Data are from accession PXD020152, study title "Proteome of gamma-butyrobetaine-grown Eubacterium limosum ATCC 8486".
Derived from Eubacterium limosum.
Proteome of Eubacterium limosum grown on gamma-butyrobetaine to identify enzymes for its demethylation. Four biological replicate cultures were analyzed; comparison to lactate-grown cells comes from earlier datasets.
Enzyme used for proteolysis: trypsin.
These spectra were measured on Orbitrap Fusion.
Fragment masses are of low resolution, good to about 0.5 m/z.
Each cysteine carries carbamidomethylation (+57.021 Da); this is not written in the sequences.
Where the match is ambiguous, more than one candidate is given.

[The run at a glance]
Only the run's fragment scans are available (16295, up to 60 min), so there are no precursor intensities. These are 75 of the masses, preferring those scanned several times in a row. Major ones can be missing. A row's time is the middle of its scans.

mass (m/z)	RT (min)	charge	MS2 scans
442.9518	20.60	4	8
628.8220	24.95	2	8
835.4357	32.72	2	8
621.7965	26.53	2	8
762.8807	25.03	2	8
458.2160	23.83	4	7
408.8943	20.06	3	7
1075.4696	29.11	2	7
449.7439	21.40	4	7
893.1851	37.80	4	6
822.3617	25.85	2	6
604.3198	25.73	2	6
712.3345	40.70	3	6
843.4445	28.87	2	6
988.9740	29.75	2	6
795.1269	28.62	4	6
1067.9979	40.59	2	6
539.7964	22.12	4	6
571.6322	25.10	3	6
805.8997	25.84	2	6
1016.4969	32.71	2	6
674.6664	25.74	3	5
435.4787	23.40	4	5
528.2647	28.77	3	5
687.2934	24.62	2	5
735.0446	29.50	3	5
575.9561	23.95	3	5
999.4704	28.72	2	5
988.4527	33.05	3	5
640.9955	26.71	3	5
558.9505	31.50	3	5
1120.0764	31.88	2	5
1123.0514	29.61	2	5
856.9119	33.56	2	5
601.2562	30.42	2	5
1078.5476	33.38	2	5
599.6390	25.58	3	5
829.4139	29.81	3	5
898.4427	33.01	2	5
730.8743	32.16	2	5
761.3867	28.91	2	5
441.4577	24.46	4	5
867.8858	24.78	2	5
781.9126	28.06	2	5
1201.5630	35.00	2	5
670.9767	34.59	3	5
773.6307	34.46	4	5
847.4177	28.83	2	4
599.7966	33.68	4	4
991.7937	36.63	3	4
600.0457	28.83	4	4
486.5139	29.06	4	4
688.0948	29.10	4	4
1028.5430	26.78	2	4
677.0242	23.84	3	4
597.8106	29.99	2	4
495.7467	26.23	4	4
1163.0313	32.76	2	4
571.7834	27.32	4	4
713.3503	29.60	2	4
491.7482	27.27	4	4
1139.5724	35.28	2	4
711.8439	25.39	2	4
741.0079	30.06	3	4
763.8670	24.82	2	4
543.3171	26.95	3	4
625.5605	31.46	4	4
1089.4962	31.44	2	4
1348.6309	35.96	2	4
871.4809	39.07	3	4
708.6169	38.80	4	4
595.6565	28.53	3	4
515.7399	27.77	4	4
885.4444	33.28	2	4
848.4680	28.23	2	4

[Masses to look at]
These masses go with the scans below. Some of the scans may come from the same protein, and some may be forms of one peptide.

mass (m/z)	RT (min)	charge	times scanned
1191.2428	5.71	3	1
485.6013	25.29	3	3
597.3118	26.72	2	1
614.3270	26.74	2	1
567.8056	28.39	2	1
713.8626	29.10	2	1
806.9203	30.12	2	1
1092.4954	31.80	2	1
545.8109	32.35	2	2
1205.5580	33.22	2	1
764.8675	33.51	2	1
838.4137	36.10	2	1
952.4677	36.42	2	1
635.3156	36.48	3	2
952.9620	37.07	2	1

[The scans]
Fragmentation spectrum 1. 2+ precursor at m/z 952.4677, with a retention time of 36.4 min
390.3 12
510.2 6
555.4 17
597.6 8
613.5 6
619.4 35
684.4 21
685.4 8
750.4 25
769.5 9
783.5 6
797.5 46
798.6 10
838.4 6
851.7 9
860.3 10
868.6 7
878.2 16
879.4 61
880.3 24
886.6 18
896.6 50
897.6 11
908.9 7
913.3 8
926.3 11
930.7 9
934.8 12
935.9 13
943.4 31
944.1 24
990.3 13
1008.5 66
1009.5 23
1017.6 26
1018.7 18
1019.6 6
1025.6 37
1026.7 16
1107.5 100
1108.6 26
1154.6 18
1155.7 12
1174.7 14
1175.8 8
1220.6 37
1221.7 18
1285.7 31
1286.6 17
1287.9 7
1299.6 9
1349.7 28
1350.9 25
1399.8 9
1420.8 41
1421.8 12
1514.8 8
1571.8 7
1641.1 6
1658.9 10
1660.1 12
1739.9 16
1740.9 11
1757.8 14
Best hit: LAEGLAEIVEEMNDGSVK, very high
Protein: phosphoenolpyruvate--glycerone phosphotransferase (dhaM, A0AAC9QRG1)
Ion assignments:
390.3 12 y(4)
510.2 6 ?
555.4 17 b(6)
597.6 8 ?
613.5 6 ?
619.4 35 y(6)
684.4 21 b(7)
685.4 8 b(7) isotope
750.4 25 y(7)
769.5 9 a(8)
783.5 6 ?
797.5 46 b(8)
798.6 10 b(8) isotope
838.4 6 ?
851.7 9 ?
860.3 10 ?
868.6 7 a(9)
878.2 16 ?
879.4 61 y(8)
880.3 24 y(8) isotope
886.6 18 ?
896.6 50 b(9)
897.6 11 b(9) isotope
908.9 7 ?
913.3 8 ?
926.3 11 ?
930.7 9 ?
934.8 12 ?
935.9 13 ?
943.4 31 parent-H2O++
944.1 24 ?
990.3 13 ?
1008.5 66 y(9)
1009.5 23 y(9) isotope
1017.6 26 ?
1018.7 18 ?
1019.6 6 ?
1025.6 37 b(10)
1026.7 16 b(10) isotope
1107.5 100 y(10)
1108.6 26 y(10) isotope
1154.6 18 b(11)
1155.7 12 b(11) isotope
1174.7 14 ?
1175.8 8 ?
1220.6 37 y(11)
1221.7 18 y(11) isotope
1285.7 31 b(12)
1286.6 17 b(12) isotope
1287.9 7 ?
1299.6 9 ?
1349.7 28 y(12)
1350.9 25 y(12) isotope
1399.8 9 b(13)
1420.8 41 y(13)
1421.8 12 y(13) isotope
1514.8 8 b(14)
1571.8 7 b(15)
1641.1 6 ?
1658.9 10 b(16)
1660.1 12 b(16) isotope
1739.9 16 b(17)-H2O
1740.9 11 b(17)-H2O isotope
1757.8 14 b(17)

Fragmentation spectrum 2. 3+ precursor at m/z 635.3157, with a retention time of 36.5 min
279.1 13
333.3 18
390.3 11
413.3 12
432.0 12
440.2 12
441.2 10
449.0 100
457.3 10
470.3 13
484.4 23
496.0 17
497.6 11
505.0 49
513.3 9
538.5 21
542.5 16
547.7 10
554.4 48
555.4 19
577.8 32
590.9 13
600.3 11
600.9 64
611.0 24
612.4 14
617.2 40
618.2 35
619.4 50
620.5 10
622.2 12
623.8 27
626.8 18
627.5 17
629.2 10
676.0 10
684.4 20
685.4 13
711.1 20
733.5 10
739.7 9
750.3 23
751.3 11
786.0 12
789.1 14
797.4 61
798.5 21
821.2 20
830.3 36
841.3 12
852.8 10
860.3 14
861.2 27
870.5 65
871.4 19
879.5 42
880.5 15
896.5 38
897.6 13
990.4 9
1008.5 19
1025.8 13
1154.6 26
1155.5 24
The same neutral mass as scan 1, at another charge and at about the same time. Shared peaks include scan 1's b(7), b(8), b(11), y(4), y(6), y(7) and y(9).
Best hit: LAEGLAEIVEEMNDGSVK, very high
Protein: phosphoenolpyruvate--glycerone phosphotransferase (dhaM, A0AAC9QRG1)
Ion assignments:
279.1 13 ?
333.3 18 y(3)
390.3 11 y(4)
413.3 12 ?
432.0 12 ?
440.2 12 ?
441.2 10 ?
449.0 100 b(9)++
457.3 10 ?
470.3 13 ?
484.4 23 b(5)
496.0 17 ?
497.6 11 ?
505.0 49 y(9)++
513.3 9 b(10)++
538.5 21 ?
542.5 16 ?
547.7 10 ?
554.4 48 y(10)++
555.4 19 ?
577.8 32 b(11)++
590.9 13 ?
600.3 11 ?
600.9 64 ?
611.0 24 y(11)++
612.4 14 ?
617.2 40 ?
618.2 35 ?
619.4 50 y(6)
620.5 10 y(6) isotope
622.2 12 ?
623.8 27 ?
626.8 18 ?
627.5 17 ?
629.2 10 ?
676.0 10 ?
684.4 20 b(7)
685.4 13 ?
711.1 20 y(13)++
733.5 10 ?
739.7 9 ?
750.3 23 y(7)
751.3 11 y(7) isotope
786.0 12 ?
789.1 14 ?
797.4 61 b(8)
798.5 21 b(8) isotope
821.2 20 ?
830.3 36 b(16)++
841.3 12 ?
852.8 10 ?
860.3 14 y(16)++
861.2 27 ?
870.5 65 b(17)-H2O++
871.4 19 ?
879.5 42 y(8) or b(17)++
880.5 15 ?
896.5 38 ?
897.6 13 ?
990.4 9 ?
1008.5 19 y(9)
1025.8 13 ?
1154.6 26 b(11)
1155.5 24 b(11) isotope

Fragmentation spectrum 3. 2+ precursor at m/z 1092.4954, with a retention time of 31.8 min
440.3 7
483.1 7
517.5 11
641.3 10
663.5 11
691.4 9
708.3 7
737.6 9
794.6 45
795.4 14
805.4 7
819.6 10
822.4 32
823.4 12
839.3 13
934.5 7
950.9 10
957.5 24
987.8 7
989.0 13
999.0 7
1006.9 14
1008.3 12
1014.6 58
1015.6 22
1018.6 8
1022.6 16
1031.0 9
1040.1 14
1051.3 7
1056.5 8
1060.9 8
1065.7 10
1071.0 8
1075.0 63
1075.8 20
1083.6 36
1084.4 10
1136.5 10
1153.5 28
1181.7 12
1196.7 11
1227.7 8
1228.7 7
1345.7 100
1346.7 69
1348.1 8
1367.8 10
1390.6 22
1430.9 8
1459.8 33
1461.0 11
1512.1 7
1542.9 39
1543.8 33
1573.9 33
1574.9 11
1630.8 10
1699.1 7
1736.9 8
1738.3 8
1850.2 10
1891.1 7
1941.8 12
Best hit: IGNYYNNPSFGYGGYCLPK, very high
Protein: UDP-glucose 6-dehydrogenase (B2M23_07255, A0AAC9QTH5)
Ion assignments:
440.3 7 ?
483.1 7 ?
517.5 11 y(4)
641.3 10 ?
663.5 11 y(5)-NH3
691.4 9 ?
708.3 7 b(6)-NH3
737.6 9 y(6)
794.6 45 y(7)
795.4 14 y(7) isotope
805.4 7 ?
819.6 10 ?
822.4 32 b(7)-NH3
823.4 12 b(7)-NH3 isotope
839.3 13 b(7)
934.5 7 ?
950.9 10 y(16)++
957.5 24 y(8)
987.8 7 ?
989.0 13 ?
999.0 7 ?
1006.9 14 ?
1008.3 12 ?
1014.6 58 y(9)
1015.6 22 y(9) isotope
1018.6 8 ?
1022.6 16 ?
1031.0 9 ?
1040.1 14 ?
1051.3 7 ?
1056.5 8 ?
1060.9 8 ?
1065.7 10 ?
1071.0 8 ?
1075.0 63 ?
1075.8 20 ?
1083.6 36 parent-H2O++
1084.4 10 ?
1136.5 10 ?
1153.5 28 b(10)-NH3
1181.7 12 ?
1196.7 11 ?
1227.7 8 b(11)
1228.7 7 b(11) isotope
1345.7 100 y(12)
1346.7 69 y(12) isotope
1348.1 8 ?
1367.8 10 ?
1390.6 22 b(12)
1430.9 8 b(13)-NH3
1459.8 33 y(13)
1461.0 11 y(13) isotope
1512.1 7 ?
1542.9 39 ?
1543.8 33 ?
1573.9 33 y(14)
1574.9 11 y(14) isotope
1630.8 10 ?
1699.1 7 ?
1736.9 8 y(15)
1738.3 8 ?
1850.2 10 ?
1891.1 7 ?
1941.8 12 ?

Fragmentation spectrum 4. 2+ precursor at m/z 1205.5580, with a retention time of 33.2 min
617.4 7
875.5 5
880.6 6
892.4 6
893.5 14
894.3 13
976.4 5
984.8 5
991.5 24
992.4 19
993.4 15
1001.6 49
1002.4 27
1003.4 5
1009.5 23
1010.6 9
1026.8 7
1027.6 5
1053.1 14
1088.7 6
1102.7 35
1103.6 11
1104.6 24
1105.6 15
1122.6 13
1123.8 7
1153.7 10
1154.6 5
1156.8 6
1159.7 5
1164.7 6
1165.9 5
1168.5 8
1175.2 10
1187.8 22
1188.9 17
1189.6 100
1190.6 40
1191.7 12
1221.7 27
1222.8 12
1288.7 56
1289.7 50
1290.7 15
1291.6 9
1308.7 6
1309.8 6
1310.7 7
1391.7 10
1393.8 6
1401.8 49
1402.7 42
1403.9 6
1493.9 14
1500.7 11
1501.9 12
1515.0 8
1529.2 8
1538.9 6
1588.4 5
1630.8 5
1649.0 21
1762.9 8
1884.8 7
Best hit: EAFDNADFVIVSTPTNYSYEK, high
Protein: UDP-glucose 6-dehydrogenase (B2M23_07255, A0AAC9QTH5)
Ion assignments:
617.4 7 ?
875.5 5 ?
880.6 6 ?
892.4 6 b(8)-H2O
893.5 14 b(8)-NH3
894.3 13 ?
976.4 5 ?
984.8 5 ?
991.5 24 b(9)-H2O
992.4 19 ?
993.4 15 ?
1001.6 49 y(8)
1002.4 27 y(8) isotope
1003.4 5 ?
1009.5 23 b(9)
1010.6 9 b(9) isotope
1026.8 7 ?
1027.6 5 ?
1053.1 14 ?
1088.7 6 ?
1102.7 35 y(9)
1103.6 11 y(9) isotope
1104.6 24 b(10)-H2O
1105.6 15 ?
1122.6 13 b(10)
1123.8 7 ?
1153.7 10 ?
1154.6 5 ?
1156.8 6 ?
1159.7 5 ?
1164.7 6 ?
1165.9 5 ?
1168.5 8 ?
1175.2 10 ?
1187.8 22 ?
1188.9 17 ?
1189.6 100 y(10)
1190.6 40 y(10) isotope
1191.7 12 ?
1221.7 27 b(11)
1222.8 12 b(11) isotope
1288.7 56 y(11)
1289.7 50 y(11) isotope
1290.7 15 ?
1291.6 9 ?
1308.7 6 b(12)
1309.8 6 b(12) isotope
1310.7 7 ?
1391.7 10 b(13)-H2O
1393.8 6 ?
1401.8 49 y(12)
1402.7 42 y(12) isotope
1403.9 6 ?
1493.9 14 ?
1500.7 11 y(13)
1501.9 12 y(13) isotope
1515.0 8 ?
1529.2 8 ?
1538.9 6 ?
1588.4 5 ?
1630.8 5 y(14)-NH3
1649.0 21 ?
1762.9 8 y(15)
1884.8 7 b(17)

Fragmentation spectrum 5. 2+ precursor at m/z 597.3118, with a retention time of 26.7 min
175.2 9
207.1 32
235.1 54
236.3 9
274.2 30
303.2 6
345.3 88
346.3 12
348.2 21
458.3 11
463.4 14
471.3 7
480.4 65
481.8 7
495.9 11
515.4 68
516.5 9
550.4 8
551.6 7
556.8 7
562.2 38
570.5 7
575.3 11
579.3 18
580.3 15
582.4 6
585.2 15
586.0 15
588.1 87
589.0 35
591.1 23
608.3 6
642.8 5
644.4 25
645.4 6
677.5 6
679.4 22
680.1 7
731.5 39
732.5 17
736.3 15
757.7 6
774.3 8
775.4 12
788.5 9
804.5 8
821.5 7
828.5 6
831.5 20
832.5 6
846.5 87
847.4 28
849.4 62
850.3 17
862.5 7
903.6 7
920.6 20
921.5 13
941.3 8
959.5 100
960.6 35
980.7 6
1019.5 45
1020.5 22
Best hit: AYLDSEGIAVR, very high
Protein: Imidazole glycerol phosphate synthase subunit HisF (hisF, A0AAC9QSK2)
Ion assignments:
175.2 9 y(1)
207.1 32 a(2)
235.1 54 b(2)
236.3 9 ?
274.2 30 y(2)
303.2 6 ?
345.3 88 y(3)
346.3 12 ?
348.2 21 b(3)
458.3 11 y(4)
463.4 14 b(4)
471.3 7 y(9)-H2O++
480.4 65 y(9)++
481.8 7 ?
495.9 11 ?
515.4 68 y(5)
516.5 9 y(5) isotope
550.4 8 b(5)
551.6 7 ?
556.8 7 ?
562.2 38 y(10)++
570.5 7 ?
575.3 11 ?
579.3 18 ?
580.3 15 ?
582.4 6 ?
585.2 15 ?
586.0 15 ?
588.1 87 parent-H2O++
589.0 35 ?
591.1 23 ?
608.3 6 ?
642.8 5 ?
644.4 25 y(6)
645.4 6 y(6) isotope
677.5 6 ?
679.4 22 b(6)
680.1 7 ?
731.5 39 y(7)
732.5 17 y(7) isotope
736.3 15 b(7)
757.7 6 ?
774.3 8 ?
775.4 12 ?
788.5 9 ?
804.5 8 ?
821.5 7 ?
828.5 6 y(8)-H2O
831.5 20 ?
832.5 6 ?
846.5 87 y(8)
847.4 28 y(8) isotope
849.4 62 b(8)
850.3 17 b(8) isotope
862.5 7 ?
903.6 7 ?
920.6 20 b(9)
921.5 13 b(9) isotope
941.3 8 ?
959.5 100 y(9)
960.6 35 y(9) isotope
980.7 6 ?
1019.5 45 b(10)
1020.5 22 b(10) isotope

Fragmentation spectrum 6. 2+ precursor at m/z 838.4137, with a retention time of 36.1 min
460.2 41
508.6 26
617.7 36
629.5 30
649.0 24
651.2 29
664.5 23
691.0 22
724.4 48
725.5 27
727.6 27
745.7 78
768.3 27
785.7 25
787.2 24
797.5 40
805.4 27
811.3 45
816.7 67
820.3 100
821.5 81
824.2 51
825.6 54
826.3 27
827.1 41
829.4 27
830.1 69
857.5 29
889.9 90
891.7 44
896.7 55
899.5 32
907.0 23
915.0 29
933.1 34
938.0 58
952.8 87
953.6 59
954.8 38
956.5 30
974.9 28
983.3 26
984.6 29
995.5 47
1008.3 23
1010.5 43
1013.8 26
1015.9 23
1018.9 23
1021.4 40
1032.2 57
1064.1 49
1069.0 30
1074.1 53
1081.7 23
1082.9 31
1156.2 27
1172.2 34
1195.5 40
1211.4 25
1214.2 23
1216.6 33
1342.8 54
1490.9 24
Best hit: VSFFNELDTYAEIK, very high
Protein: UDP-glucose 6-dehydrogenase (B2M23_07255, A0AAC9QTH5)
Ion assignments:
460.2 41 y(4)
508.6 26 ?
617.7 36 ?
629.5 30 ?
649.0 24 ?
651.2 29 ?
664.5 23 ?
691.0 22 ?
724.4 48 y(6) or b(6)
725.5 27 ?
727.6 27 ?
745.7 78 y(12)++
768.3 27 ?
785.7 25 ?
787.2 24 ?
797.5 40 ?
805.4 27 ?
811.3 45 ?
816.7 67 ?
820.3 100 ?
821.5 81 ?
824.2 51 ?
825.6 54 ?
826.3 27 ?
827.1 41 ?
829.4 27 parent-H2O++
830.1 69 ?
857.5 29 ?
889.9 90 ?
891.7 44 ?
896.7 55 ?
899.5 32 ?
907.0 23 ?
915.0 29 ?
933.1 34 ?
938.0 58 ?
952.8 87 y(8)
953.6 59 ?
954.8 38 ?
956.5 30 ?
974.9 28 ?
983.3 26 ?
984.6 29 ?
995.5 47 ?
1008.3 23 ?
1010.5 43 ?
1013.8 26 ?
1015.9 23 ?
1018.9 23 ?
1021.4 40 ?
1032.2 57 ?
1064.1 49 ?
1069.0 30 ?
1074.1 53 ?
1081.7 23 y(9)
1082.9 31 ?
1156.2 27 ?
1172.2 34 ?
1195.5 40 y(10)
1211.4 25 ?
1214.2 23 ?
1216.6 33 b(10)
1342.8 54 y(11)
1490.9 24 ?

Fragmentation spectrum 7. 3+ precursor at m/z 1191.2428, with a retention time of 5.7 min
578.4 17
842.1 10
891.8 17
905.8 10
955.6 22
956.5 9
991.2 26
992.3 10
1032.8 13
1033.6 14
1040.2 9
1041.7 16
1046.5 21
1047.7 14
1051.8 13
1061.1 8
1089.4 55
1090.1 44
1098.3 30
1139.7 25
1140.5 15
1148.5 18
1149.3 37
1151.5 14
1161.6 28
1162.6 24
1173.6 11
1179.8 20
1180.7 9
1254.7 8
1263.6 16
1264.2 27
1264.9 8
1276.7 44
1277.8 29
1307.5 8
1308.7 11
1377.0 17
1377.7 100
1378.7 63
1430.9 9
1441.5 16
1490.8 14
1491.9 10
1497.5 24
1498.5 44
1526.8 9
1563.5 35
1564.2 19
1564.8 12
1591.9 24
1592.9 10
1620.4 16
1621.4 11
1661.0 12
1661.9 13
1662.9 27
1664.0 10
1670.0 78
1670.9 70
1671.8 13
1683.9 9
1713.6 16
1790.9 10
Best hit: VHMVDCPIVEGAFAGVVQATITDDPEEIMNVSK, very high
Protein: phosphoenolpyruvate--glycerone phosphotransferase (dhaM, A0AAC9QRG1)
Ion assignments:
578.4 17 y(5)
842.1 10 b(16)++
891.8 17 b(17)++
905.8 10 ?
955.6 22 b(18)++
956.5 9 ?
991.2 26 b(19)++
992.3 10 ?
1032.8 13 b(20)-H2O++
1033.6 14 b(9)-H2O
1040.2 9 ?
1041.7 16 b(20)++
1046.5 21 y(9)
1047.7 14 y(9) isotope
1051.8 13 ?
1061.1 8 ?
1089.4 55 b(21)-H2O++
1090.1 44 ?
1098.3 30 b(21)++
1139.7 25 b(22)-H2O++
1140.5 15 ?
1148.5 18 ?
1149.3 37 ?
1151.5 14 ?
1161.6 28 y(10)
1162.6 24 ?
1173.6 11 ?
1179.8 20 ?
1180.7 9 ?
1254.7 8 b(24)-H2O++
1263.6 16 b(24)++
1264.2 27 ?
1264.9 8 ?
1276.7 44 y(11)
1277.8 29 y(11) isotope
1307.5 8 ?
1308.7 11 b(12)
1377.0 17 b(26)++
1377.7 100 y(12)
1378.7 63 y(12) isotope
1430.9 9 ?
1441.5 16 b(27)++
1490.8 14 y(13)
1491.9 10 y(13) isotope
1497.5 24 ?
1498.5 44 ?
1526.8 9 b(14)
1563.5 35 b(29)++
1564.2 19 ?
1564.8 12 ?
1591.9 24 y(14)
1592.9 10 y(14) isotope
1620.4 16 b(30)++
1621.4 11 ?
1661.0 12 b(31)-H2O++
1661.9 13 ?
1662.9 27 y(15)
1664.0 10 y(15) isotope
1670.0 78 b(31)++
1670.9 70 ?
1671.8 13 ?
1683.9 9 ?
1713.6 16 b(32)++
1790.9 10 y(16)

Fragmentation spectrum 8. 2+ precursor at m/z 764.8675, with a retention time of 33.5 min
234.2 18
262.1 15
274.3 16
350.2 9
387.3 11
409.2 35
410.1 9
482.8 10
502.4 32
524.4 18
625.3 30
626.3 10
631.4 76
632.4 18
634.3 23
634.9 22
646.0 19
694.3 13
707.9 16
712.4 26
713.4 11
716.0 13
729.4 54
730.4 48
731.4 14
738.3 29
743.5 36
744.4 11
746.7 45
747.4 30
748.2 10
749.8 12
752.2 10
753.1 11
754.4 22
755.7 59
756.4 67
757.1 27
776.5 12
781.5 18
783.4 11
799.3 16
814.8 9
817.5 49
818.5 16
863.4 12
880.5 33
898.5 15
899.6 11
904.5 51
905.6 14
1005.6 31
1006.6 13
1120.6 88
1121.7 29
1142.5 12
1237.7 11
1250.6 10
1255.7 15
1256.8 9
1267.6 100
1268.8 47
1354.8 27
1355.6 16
Best hit: NFFDTSSVEDIVR, very high
Protein: UDP-glucose 6-dehydrogenase (B2M23_07255, A0AAC9QTH5)
Ion assignments:
234.2 18 a(2)
262.1 15 b(2)
274.3 16 y(2)
350.2 9 ?
387.3 11 y(3)
409.2 35 b(3)
410.1 9 b(3) isotope
482.8 10 ?
502.4 32 y(4)
524.4 18 b(4)
625.3 30 b(5)
626.3 10 b(5) isotope
631.4 76 y(5)
632.4 18 y(5) isotope
634.3 23 ?
634.9 22 ?
646.0 19 ?
694.3 13 b(6)-H2O
707.9 16 y(12)++
712.4 26 b(6)
713.4 11 ?
716.0 13 ?
729.4 54 ?
730.4 48 ?
731.4 14 ?
738.3 29 ?
743.5 36 ?
744.4 11 ?
746.7 45 ?
747.4 30 ?
748.2 10 ?
749.8 12 ?
752.2 10 ?
753.1 11 ?
754.4 22 ?
755.7 59 parent-H2O++
756.4 67 ?
757.1 27 ?
776.5 12 ?
781.5 18 b(7)-H2O
783.4 11 ?
799.3 16 b(7)
814.8 9 ?
817.5 49 y(7)
818.5 16 y(7) isotope
863.4 12 ?
880.5 33 b(8)-H2O
898.5 15 b(8)
899.6 11 b(8) isotope
904.5 51 y(8)
905.6 14 y(8) isotope
1005.6 31 y(9)
1006.6 13 y(9) isotope
1120.6 88 y(10)
1121.7 29 y(10) isotope
1142.5 12 b(10)
1237.7 11 b(11)-H2O
1250.6 10 y(11)-NH3
1255.7 15 b(11)
1256.8 9 b(11) isotope
1267.6 100 y(11)
1268.8 47 y(11) isotope
1354.8 27 b(12)
1355.6 16 b(12) isotope

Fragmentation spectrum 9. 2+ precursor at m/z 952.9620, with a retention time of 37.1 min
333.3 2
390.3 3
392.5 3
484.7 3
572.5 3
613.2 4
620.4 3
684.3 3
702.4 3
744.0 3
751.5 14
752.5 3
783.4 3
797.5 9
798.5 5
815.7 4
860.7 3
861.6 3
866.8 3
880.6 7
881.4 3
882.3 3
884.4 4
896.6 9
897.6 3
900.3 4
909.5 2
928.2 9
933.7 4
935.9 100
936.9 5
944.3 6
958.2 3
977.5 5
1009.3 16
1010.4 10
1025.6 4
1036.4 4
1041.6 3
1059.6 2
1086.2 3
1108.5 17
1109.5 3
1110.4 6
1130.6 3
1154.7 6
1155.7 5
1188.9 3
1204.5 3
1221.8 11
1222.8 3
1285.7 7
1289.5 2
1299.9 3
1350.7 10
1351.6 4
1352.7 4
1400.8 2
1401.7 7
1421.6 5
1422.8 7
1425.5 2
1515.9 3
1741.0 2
Against scan 2, the neutral mass is about 0.98 Da heavier. Recurring here: that scan's b(7), b(8), b(11), y(3) and y(4).
Best hit: LAEGLAEIVEEMN(deam)DGSVK, very high
Protein: phosphoenolpyruvate--glycerone phosphotransferase (dhaM, A0AAC9QRG1)
Ion assignments:
333.3 2 y(3)
390.3 3 y(4)
392.5 3 ?
484.7 3 ?
572.5 3 ?
613.2 4 ?
620.4 3 y(6)
684.3 3 b(7)
702.4 3 ?
744.0 3 ?
751.5 14 y(7)
752.5 3 y(7) isotope
783.4 3 ?
797.5 9 b(8)
798.5 5 b(8) isotope
815.7 4 ?
860.7 3 ?
861.6 3 ?
866.8 3 ?
880.6 7 y(8)
881.4 3 ?
882.3 3 ?
884.4 4 ?
896.6 9 b(9) or y(17)++
897.6 3 ?
900.3 4 ?
909.5 2 ?
928.2 9 ?
933.7 4 ?
935.9 100 ?
936.9 5 ?
944.3 6 ?
958.2 3 ?
977.5 5 ?
1009.3 16 y(9)
1010.4 10 y(9) isotope
1025.6 4 b(10)
1036.4 4 ?
1041.6 3 ?
1059.6 2 ?
1086.2 3 ?
1108.5 17 y(10)
1109.5 3 y(10) isotope
1110.4 6 ?
1130.6 3 ?
1154.7 6 b(11)
1155.7 5 b(11) isotope
1188.9 3 ?
1204.5 3 ?
1221.8 11 y(11)
1222.8 3 y(11) isotope
1285.7 7 b(12)
1289.5 2 ?
1299.9 3 ?
1350.7 10 y(12)
1351.6 4 y(12) isotope
1352.7 4 ?
1400.8 2 b(13)
1401.7 7 ?
1421.6 5 y(13)
1422.8 7 ?
1425.5 2 ?
1515.9 3 b(14)
1741.0 2 b(17)-H2O

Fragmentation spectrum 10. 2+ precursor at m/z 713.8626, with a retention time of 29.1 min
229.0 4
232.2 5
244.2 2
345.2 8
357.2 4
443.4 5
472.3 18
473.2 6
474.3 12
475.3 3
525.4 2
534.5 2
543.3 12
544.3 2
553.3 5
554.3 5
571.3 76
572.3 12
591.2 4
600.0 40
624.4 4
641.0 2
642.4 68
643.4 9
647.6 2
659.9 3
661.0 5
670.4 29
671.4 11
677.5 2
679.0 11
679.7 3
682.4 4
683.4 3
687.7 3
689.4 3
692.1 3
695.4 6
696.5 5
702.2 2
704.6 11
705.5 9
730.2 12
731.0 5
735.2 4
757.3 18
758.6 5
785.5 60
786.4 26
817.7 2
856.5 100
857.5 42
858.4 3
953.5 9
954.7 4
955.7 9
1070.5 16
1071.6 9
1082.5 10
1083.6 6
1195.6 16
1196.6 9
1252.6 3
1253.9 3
Best hit: DIQDVADPVELGR, very high
Protein: Imidazole glycerol phosphate synthase subunit HisF (hisF, A0AAC9QSK2)
Ion assignments:
229.0 4 b(2)
232.2 5 y(2)
244.2 2 ?
345.2 8 y(3)
357.2 4 b(3)
443.4 5 ?
472.3 18 b(4)
473.2 6 b(4) isotope
474.3 12 y(4)
475.3 3 y(4) isotope
525.4 2 ?
534.5 2 ?
543.3 12 a(5)
544.3 2 ?
553.3 5 b(5)-H2O
554.3 5 ?
571.3 76 b(5)
572.3 12 b(5) isotope
591.2 4 ?
600.0 40 y(11)++
624.4 4 b(6)-H2O
641.0 2 ?
642.4 68 b(6)
643.4 9 b(6) isotope
647.6 2 ?
659.9 3 ?
661.0 5 ?
670.4 29 y(6)
671.4 11 y(6) isotope
677.5 2 ?
679.0 11 ?
679.7 3 ?
682.4 4 ?
683.4 3 ?
687.7 3 ?
689.4 3 ?
692.1 3 ?
695.4 6 ?
696.5 5 ?
702.2 2 ?
704.6 11 ?
705.5 9 ?
730.2 12 ?
731.0 5 ?
735.2 4 ?
757.3 18 b(7)
758.6 5 ?
785.5 60 y(7)
786.4 26 y(7) isotope
817.7 2 ?
856.5 100 y(8)
857.5 42 y(8) isotope
858.4 3 ?
953.5 9 b(9)
954.7 4 b(9) isotope
955.7 9 y(9)
1070.5 16 y(10)
1071.6 9 y(10) isotope
1082.5 10 b(10)
1083.6 6 b(10) isotope
1195.6 16 b(11)
1196.6 9 b(11) isotope
1252.6 3 b(12)
1253.9 3 ?

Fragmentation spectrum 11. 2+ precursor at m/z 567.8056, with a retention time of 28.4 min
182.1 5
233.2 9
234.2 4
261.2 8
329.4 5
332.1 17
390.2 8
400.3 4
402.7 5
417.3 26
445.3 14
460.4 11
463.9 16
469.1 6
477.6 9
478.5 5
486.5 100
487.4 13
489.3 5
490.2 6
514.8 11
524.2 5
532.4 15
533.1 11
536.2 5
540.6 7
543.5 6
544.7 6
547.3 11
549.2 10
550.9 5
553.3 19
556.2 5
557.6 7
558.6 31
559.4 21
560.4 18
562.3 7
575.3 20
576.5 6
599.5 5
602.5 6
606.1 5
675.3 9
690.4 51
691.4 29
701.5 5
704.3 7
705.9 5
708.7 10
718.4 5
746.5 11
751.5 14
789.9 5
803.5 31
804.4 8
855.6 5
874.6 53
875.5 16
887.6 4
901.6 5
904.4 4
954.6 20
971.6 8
Best hit: YPAIN(deam)DLISK, very high
Protein: DNA-directed RNA polymerase subunit omega (rpoZ, A0AAC9QUC9)
Ion assignments:
182.1 5 ?
233.2 9 a(2)
234.2 4 y(2)
261.2 8 b(2)
329.4 5 y(3)-H2O
332.1 17 b(3)
390.2 8 ?
400.3 4 ?
402.7 5 ?
417.3 26 a(4)
445.3 14 b(4)
460.4 11 y(4)
463.9 16 ?
469.1 6 ?
477.6 9 ?
478.5 5 ?
486.5 100 y(9)++
487.4 13 ?
489.3 5 ?
490.2 6 ?
514.8 11 ?
524.2 5 ?
532.4 15 ?
533.1 11 ?
536.2 5 ?
540.6 7 ?
543.5 6 ?
544.7 6 ?
547.3 11 ?
549.2 10 ?
550.9 5 ?
553.3 19 ?
556.2 5 ?
557.6 7 ?
558.6 31 parent-H2O++
559.4 21 ?
560.4 18 ?
562.3 7 ?
575.3 20 y(5)
576.5 6 y(5) isotope
599.5 5 ?
602.5 6 ?
606.1 5 ?
675.3 9 b(6)
690.4 51 y(6)
691.4 29 y(6) isotope
701.5 5 ?
704.3 7 ?
705.9 5 ?
708.7 10 ?
718.4 5 ?
746.5 11 ?
751.5 14 ?
789.9 5 ?
803.5 31 y(7)
804.4 8 y(7) isotope
855.6 5 ?
874.6 53 y(8)
875.5 16 y(8) isotope
887.6 4 ?
901.6 5 b(8)
904.4 4 ?
954.6 20 y(9)-NH3
971.6 8 y(9)

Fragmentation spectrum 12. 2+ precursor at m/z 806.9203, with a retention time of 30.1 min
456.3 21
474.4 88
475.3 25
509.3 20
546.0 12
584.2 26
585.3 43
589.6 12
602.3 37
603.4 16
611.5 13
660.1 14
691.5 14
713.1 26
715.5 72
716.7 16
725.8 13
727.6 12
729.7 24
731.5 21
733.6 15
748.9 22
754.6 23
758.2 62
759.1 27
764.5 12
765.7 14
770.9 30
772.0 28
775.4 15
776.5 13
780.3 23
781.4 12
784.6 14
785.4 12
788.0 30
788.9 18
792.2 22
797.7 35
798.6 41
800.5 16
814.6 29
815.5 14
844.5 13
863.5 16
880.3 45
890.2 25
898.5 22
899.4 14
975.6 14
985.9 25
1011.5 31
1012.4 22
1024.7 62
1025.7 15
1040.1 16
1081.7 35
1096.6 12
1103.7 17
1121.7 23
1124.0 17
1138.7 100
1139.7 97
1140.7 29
Best hit: GSSGWGGPLVIQPTEK, very high
Protein: PTS sorbitol transporter subunit IIB (B2M23_18985, A0AAC9QXP1)
Ion assignments:
456.3 21 y(4)-H2O
474.4 88 y(4)
475.3 25 ?
509.3 20 ?
546.0 12 ?
584.2 26 ?
585.3 43 y(5)-NH3
589.6 12 ?
602.3 37 y(5)
603.4 16 y(5) isotope
611.5 13 ?
660.1 14 ?
691.5 14 y(13)++
713.1 26 ?
715.5 72 y(6)
716.7 16 y(6) isotope
725.8 13 ?
727.6 12 ?
729.7 24 ?
731.5 21 ?
733.6 15 ?
748.9 22 ?
754.6 23 ?
758.2 62 ?
759.1 27 ?
764.5 12 ?
765.7 14 ?
770.9 30 ?
772.0 28 ?
775.4 15 ?
776.5 13 ?
780.3 23 ?
781.4 12 ?
784.6 14 ?
785.4 12 ?
788.0 30 ?
788.9 18 ?
792.2 22 ?
797.7 35 parent-H2O++
798.6 41 ?
800.5 16 ?
814.6 29 y(7)
815.5 14 y(7) isotope
844.5 13 ?
863.5 16 ?
880.3 45 ?
890.2 25 ?
898.5 22 b(10)
899.4 14 b(10) isotope
975.6 14 ?
985.9 25 ?
1011.5 31 b(11)
1012.4 22 b(11) isotope
1024.7 62 y(9)
1025.7 15 y(9) isotope
1040.1 16 ?
1081.7 35 y(10)
1096.6 12 ?
1103.7 17 ?
1121.7 23 y(11)-NH3 or b(12)-H2O
1124.0 17 ?
1138.7 100 y(11)
1139.7 97 ?
1140.7 29 ?

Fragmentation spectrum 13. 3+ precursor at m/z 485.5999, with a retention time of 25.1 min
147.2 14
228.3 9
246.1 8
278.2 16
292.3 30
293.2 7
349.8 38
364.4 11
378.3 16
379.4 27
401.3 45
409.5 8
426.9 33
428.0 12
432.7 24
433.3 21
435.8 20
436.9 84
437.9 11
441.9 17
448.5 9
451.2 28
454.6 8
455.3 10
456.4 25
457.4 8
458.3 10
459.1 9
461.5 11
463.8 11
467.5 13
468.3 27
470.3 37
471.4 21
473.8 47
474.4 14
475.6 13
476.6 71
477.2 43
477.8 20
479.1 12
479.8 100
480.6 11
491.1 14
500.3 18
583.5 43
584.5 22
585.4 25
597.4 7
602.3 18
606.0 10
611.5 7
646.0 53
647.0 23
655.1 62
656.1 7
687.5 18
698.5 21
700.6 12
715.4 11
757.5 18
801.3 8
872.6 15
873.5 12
Best hit: AREIIDGDEPLVK, very high
Protein: DNA-directed RNA polymerase subunit omega (rpoZ, A0AAC9QUC9)
Ion assignments:
147.2 14 y(1)
228.3 9 ?
246.1 8 y(2)
278.2 16 ?
292.3 30 b(5)++
293.2 7 ?
349.8 38 b(6)++
364.4 11 ?
378.3 16 b(7)++
379.4 27 y(7)++
401.3 45 ?
409.5 8 ?
426.9 33 b(8)-H2O++
428.0 12 ?
432.7 24 ?
433.3 21 ?
435.8 20 b(8)++
436.9 84 y(8)++
437.9 11 ?
441.9 17 ?
448.5 9 ?
451.2 28 ?
454.6 8 ?
455.3 10 ?
456.4 25 y(4)
457.4 8 y(4) isotope
458.3 10 ?
459.1 9 ?
461.5 11 ?
463.8 11 ?
467.5 13 ?
468.3 27 ?
470.3 37 b(4)
471.4 21 ?
473.8 47 ?
474.4 14 ?
475.6 13 ?
476.6 71 ?
477.2 43 ?
477.8 20 ?
479.1 12 ?
479.8 100 parent-H2O+++
480.6 11 ?
491.1 14 ?
500.3 18 b(9)++
583.5 43 b(5)
584.5 22 b(5) isotope
585.4 25 y(5)
597.4 7 ?
602.3 18 ?
606.0 10 ?
611.5 7 ?
646.0 53 b(12)-H2O++
647.0 23 ?
655.1 62 b(12)++
656.1 7 ?
687.5 18 ?
698.5 21 b(6)
700.6 12 ?
715.4 11 ?
757.5 18 y(7)
801.3 8 ?
872.6 15 y(8)
873.5 12 ?

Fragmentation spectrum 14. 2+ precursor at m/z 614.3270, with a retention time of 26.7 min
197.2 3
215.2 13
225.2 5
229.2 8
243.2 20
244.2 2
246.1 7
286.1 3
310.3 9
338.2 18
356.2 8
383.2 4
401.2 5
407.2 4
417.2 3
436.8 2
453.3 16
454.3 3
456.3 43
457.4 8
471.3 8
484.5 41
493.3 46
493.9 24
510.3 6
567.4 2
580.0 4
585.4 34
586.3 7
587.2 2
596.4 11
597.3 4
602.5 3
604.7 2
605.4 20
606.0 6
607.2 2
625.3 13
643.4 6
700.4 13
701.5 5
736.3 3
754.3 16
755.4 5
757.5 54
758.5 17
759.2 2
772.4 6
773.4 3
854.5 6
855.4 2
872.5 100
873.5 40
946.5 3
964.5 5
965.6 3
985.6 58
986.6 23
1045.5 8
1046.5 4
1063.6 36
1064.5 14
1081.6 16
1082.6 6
Against scan 13, this peptide measures about 227.14 Da lighter. Shared peaks include scan 13's y(2), y(4), y(5), y(7), y(8) and y(8)++. Moved by the same mass: scan 13's b(4) to 243.2 (b(2) here), b(5) to 356.2 (b(3) here), b(6) to 471.3 (b(4) here).
Best hit: EIIDGDEPLVK, very high
Protein: DNA-directed RNA polymerase subunit omega (rpoZ, A0AAC9QUC9)
Ion assignments:
197.2 3 ?
215.2 13 a(2)
225.2 5 b(2)-H2O
229.2 8 y(2)-NH3
243.2 20 b(2)
244.2 2 ?
246.1 7 y(2)
286.1 3 ?
310.3 9 ?
338.2 18 b(3)-H2O
356.2 8 b(3)
383.2 4 ?
401.2 5 ?
407.2 4 ?
417.2 3 ?
436.8 2 y(8)++
453.3 16 b(4)-H2O
454.3 3 ?
456.3 43 y(4)
457.4 8 y(4) isotope
471.3 8 b(4)
484.5 41 y(9)-H2O++
493.3 46 y(9)++
493.9 24 ?
510.3 6 b(5)-H2O
567.4 2 y(5)-H2O
580.0 4 ?
585.4 34 y(5)
586.3 7 y(5) isotope
587.2 2 ?
596.4 11 ?
597.3 4 ?
602.5 3 ?
604.7 2 ?
605.4 20 parent-H2O++
606.0 6 ?
607.2 2 ?
625.3 13 b(6)-H2O
643.4 6 b(6)
700.4 13 y(6)
701.5 5 y(6) isotope
736.3 3 ?
754.3 16 b(7)-H2O
755.4 5 b(7)-H2O isotope
757.5 54 y(7)
758.5 17 y(7) isotope
759.2 2 ?
772.4 6 b(7)
773.4 3 b(7) isotope
854.5 6 y(8)-H2O
855.4 2 ?
872.5 100 y(8)
873.5 40 y(8) isotope
946.5 3 ?
964.5 5 b(9)-H2O
965.6 3 b(9)-H2O isotope
985.6 58 y(9)
986.6 23 y(9) isotope
1045.5 8 ?
1046.5 4 ?
1063.6 36 b(10)-H2O
1064.5 14 b(10)-H2O isotope
1081.6 16 b(10)
1082.6 6 b(10) isotope

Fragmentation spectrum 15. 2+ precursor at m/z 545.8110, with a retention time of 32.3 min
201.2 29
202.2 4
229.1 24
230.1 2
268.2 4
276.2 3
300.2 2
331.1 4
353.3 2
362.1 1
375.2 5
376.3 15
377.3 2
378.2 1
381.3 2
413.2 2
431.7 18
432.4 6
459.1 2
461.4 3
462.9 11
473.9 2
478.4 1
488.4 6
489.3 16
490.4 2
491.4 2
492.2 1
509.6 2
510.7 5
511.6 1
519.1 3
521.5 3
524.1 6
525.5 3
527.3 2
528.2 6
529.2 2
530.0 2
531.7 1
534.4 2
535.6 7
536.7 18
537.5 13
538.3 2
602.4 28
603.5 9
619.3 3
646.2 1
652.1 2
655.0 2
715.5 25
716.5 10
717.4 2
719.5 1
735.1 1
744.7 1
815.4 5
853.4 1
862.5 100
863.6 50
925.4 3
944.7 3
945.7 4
Best hit: DIFINIVEK, very high
Protein: Imidazole glycerol phosphate synthase subunit HisF (hisF, A0AAC9QSK2)
Ion assignments:
201.2 29 a(2)
202.2 4 ?
229.1 24 b(2)
230.1 2 ?
268.2 4 ?
276.2 3 y(2)
300.2 2 ?
331.1 4 ?
353.3 2 ?
362.1 1 ?
375.2 5 y(3)
376.3 15 b(3)
377.3 2 b(3) isotope
378.2 1 ?
381.3 2 ?
413.2 2 ?
431.7 18 y(7)++
432.4 6 ?
459.1 2 ?
461.4 3 a(4)
462.9 11 ?
473.9 2 ?
478.4 1 ?
488.4 6 ?
489.3 16 b(4)
490.4 2 b(4) isotope
491.4 2 ?
492.2 1 ?
509.6 2 ?
510.7 5 ?
511.6 1 ?
519.1 3 ?
521.5 3 ?
524.1 6 ?
525.5 3 ?
527.3 2 ?
528.2 6 ?
529.2 2 ?
530.0 2 ?
531.7 1 ?
534.4 2 ?
535.6 7 ?
536.7 18 parent-H2O++
537.5 13 ?
538.3 2 ?
602.4 28 y(5)
603.5 9 ?
619.3 3 ?
646.2 1 ?
652.1 2 ?
655.0 2 ?
715.5 25 y(6)
716.5 10 b(6)
717.4 2 b(6) isotope
719.5 1 ?
735.1 1 ?
744.7 1 ?
815.4 5 b(7)
853.4 1 ?
862.5 100 y(7)
863.6 50 y(7) isotope
925.4 3 ?
944.7 3 ?
945.7 4 ?

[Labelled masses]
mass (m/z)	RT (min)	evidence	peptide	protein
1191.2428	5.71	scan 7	VHMVDCPIVEGAFAGVVQATITDDPEEIMNVSK	dhaM
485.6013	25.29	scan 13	AREIIDGDEPLVK	rpoZ
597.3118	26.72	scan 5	AYLDSEGIAVR	hisF
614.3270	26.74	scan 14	EIIDGDEPLVK	rpoZ
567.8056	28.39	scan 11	YPAIN(deam)DLISK	rpoZ
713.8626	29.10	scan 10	DIQDVADPVELGR	hisF
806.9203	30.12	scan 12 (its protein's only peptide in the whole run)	GSSGWGGPLVIQPTEK	PTS sorbitol transporter subunit IIB (A0AAC9QXP1) (rests on one peptide)
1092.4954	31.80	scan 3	IGNYYNNPSFGYGGYCLPK	UDP-glucose 6-dehydrogenase (A0AAC9QTH5)
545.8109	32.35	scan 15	DIFINIVEK	hisF
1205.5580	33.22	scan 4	EAFDNADFVIVSTPTNYSYEK	UDP-glucose 6-dehydrogenase (A0AAC9QTH5)
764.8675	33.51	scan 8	NFFDTSSVEDIVR	UDP-glucose 6-dehydrogenase (A0AAC9QTH5)
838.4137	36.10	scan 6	VSFFNELDTYAEIK	UDP-glucose 6-dehydrogenase (A0AAC9QTH5)
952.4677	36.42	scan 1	LAEGLAEIVEEMNDGSVK	dhaM
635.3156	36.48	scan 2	LAEGLAEIVEEMNDGSVK	dhaM
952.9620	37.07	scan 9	LAEGLAEIVEEMN(deam)DGSVK	dhaM

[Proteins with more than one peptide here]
- Scans 1, 2, 7 and 9: 2 peptides of phosphoenolpyruvate--glycerone phosphotransferase (dhaM, A0AAC9QRG1). These scans cover residues 15-32 and 92-124 of its 132 residues.
- Scans 3, 4, 6 and 8: 4 peptides of UDP-glucose 6-dehydrogenase (B2M23_07255, A0AAC9QTH5). These scans cover residues 69-102, 208-221 and 238-256 of its 388 residues.
- Scans 5, 10 and 15: 3 peptides of Imidazole glycerol phosphate synthase subunit HisF (hisF, A0AAC9QSK2). These scans cover residues 25-37, 60-68 and 240-250 of its 251 residues.
- Scans 11, 13 and 14: 3 peptides of DNA-directed RNA polymerase subunit omega (rpoZ, A0AAC9QUC9). These scans cover residues 16-25 and 40-52 of its 110 residues.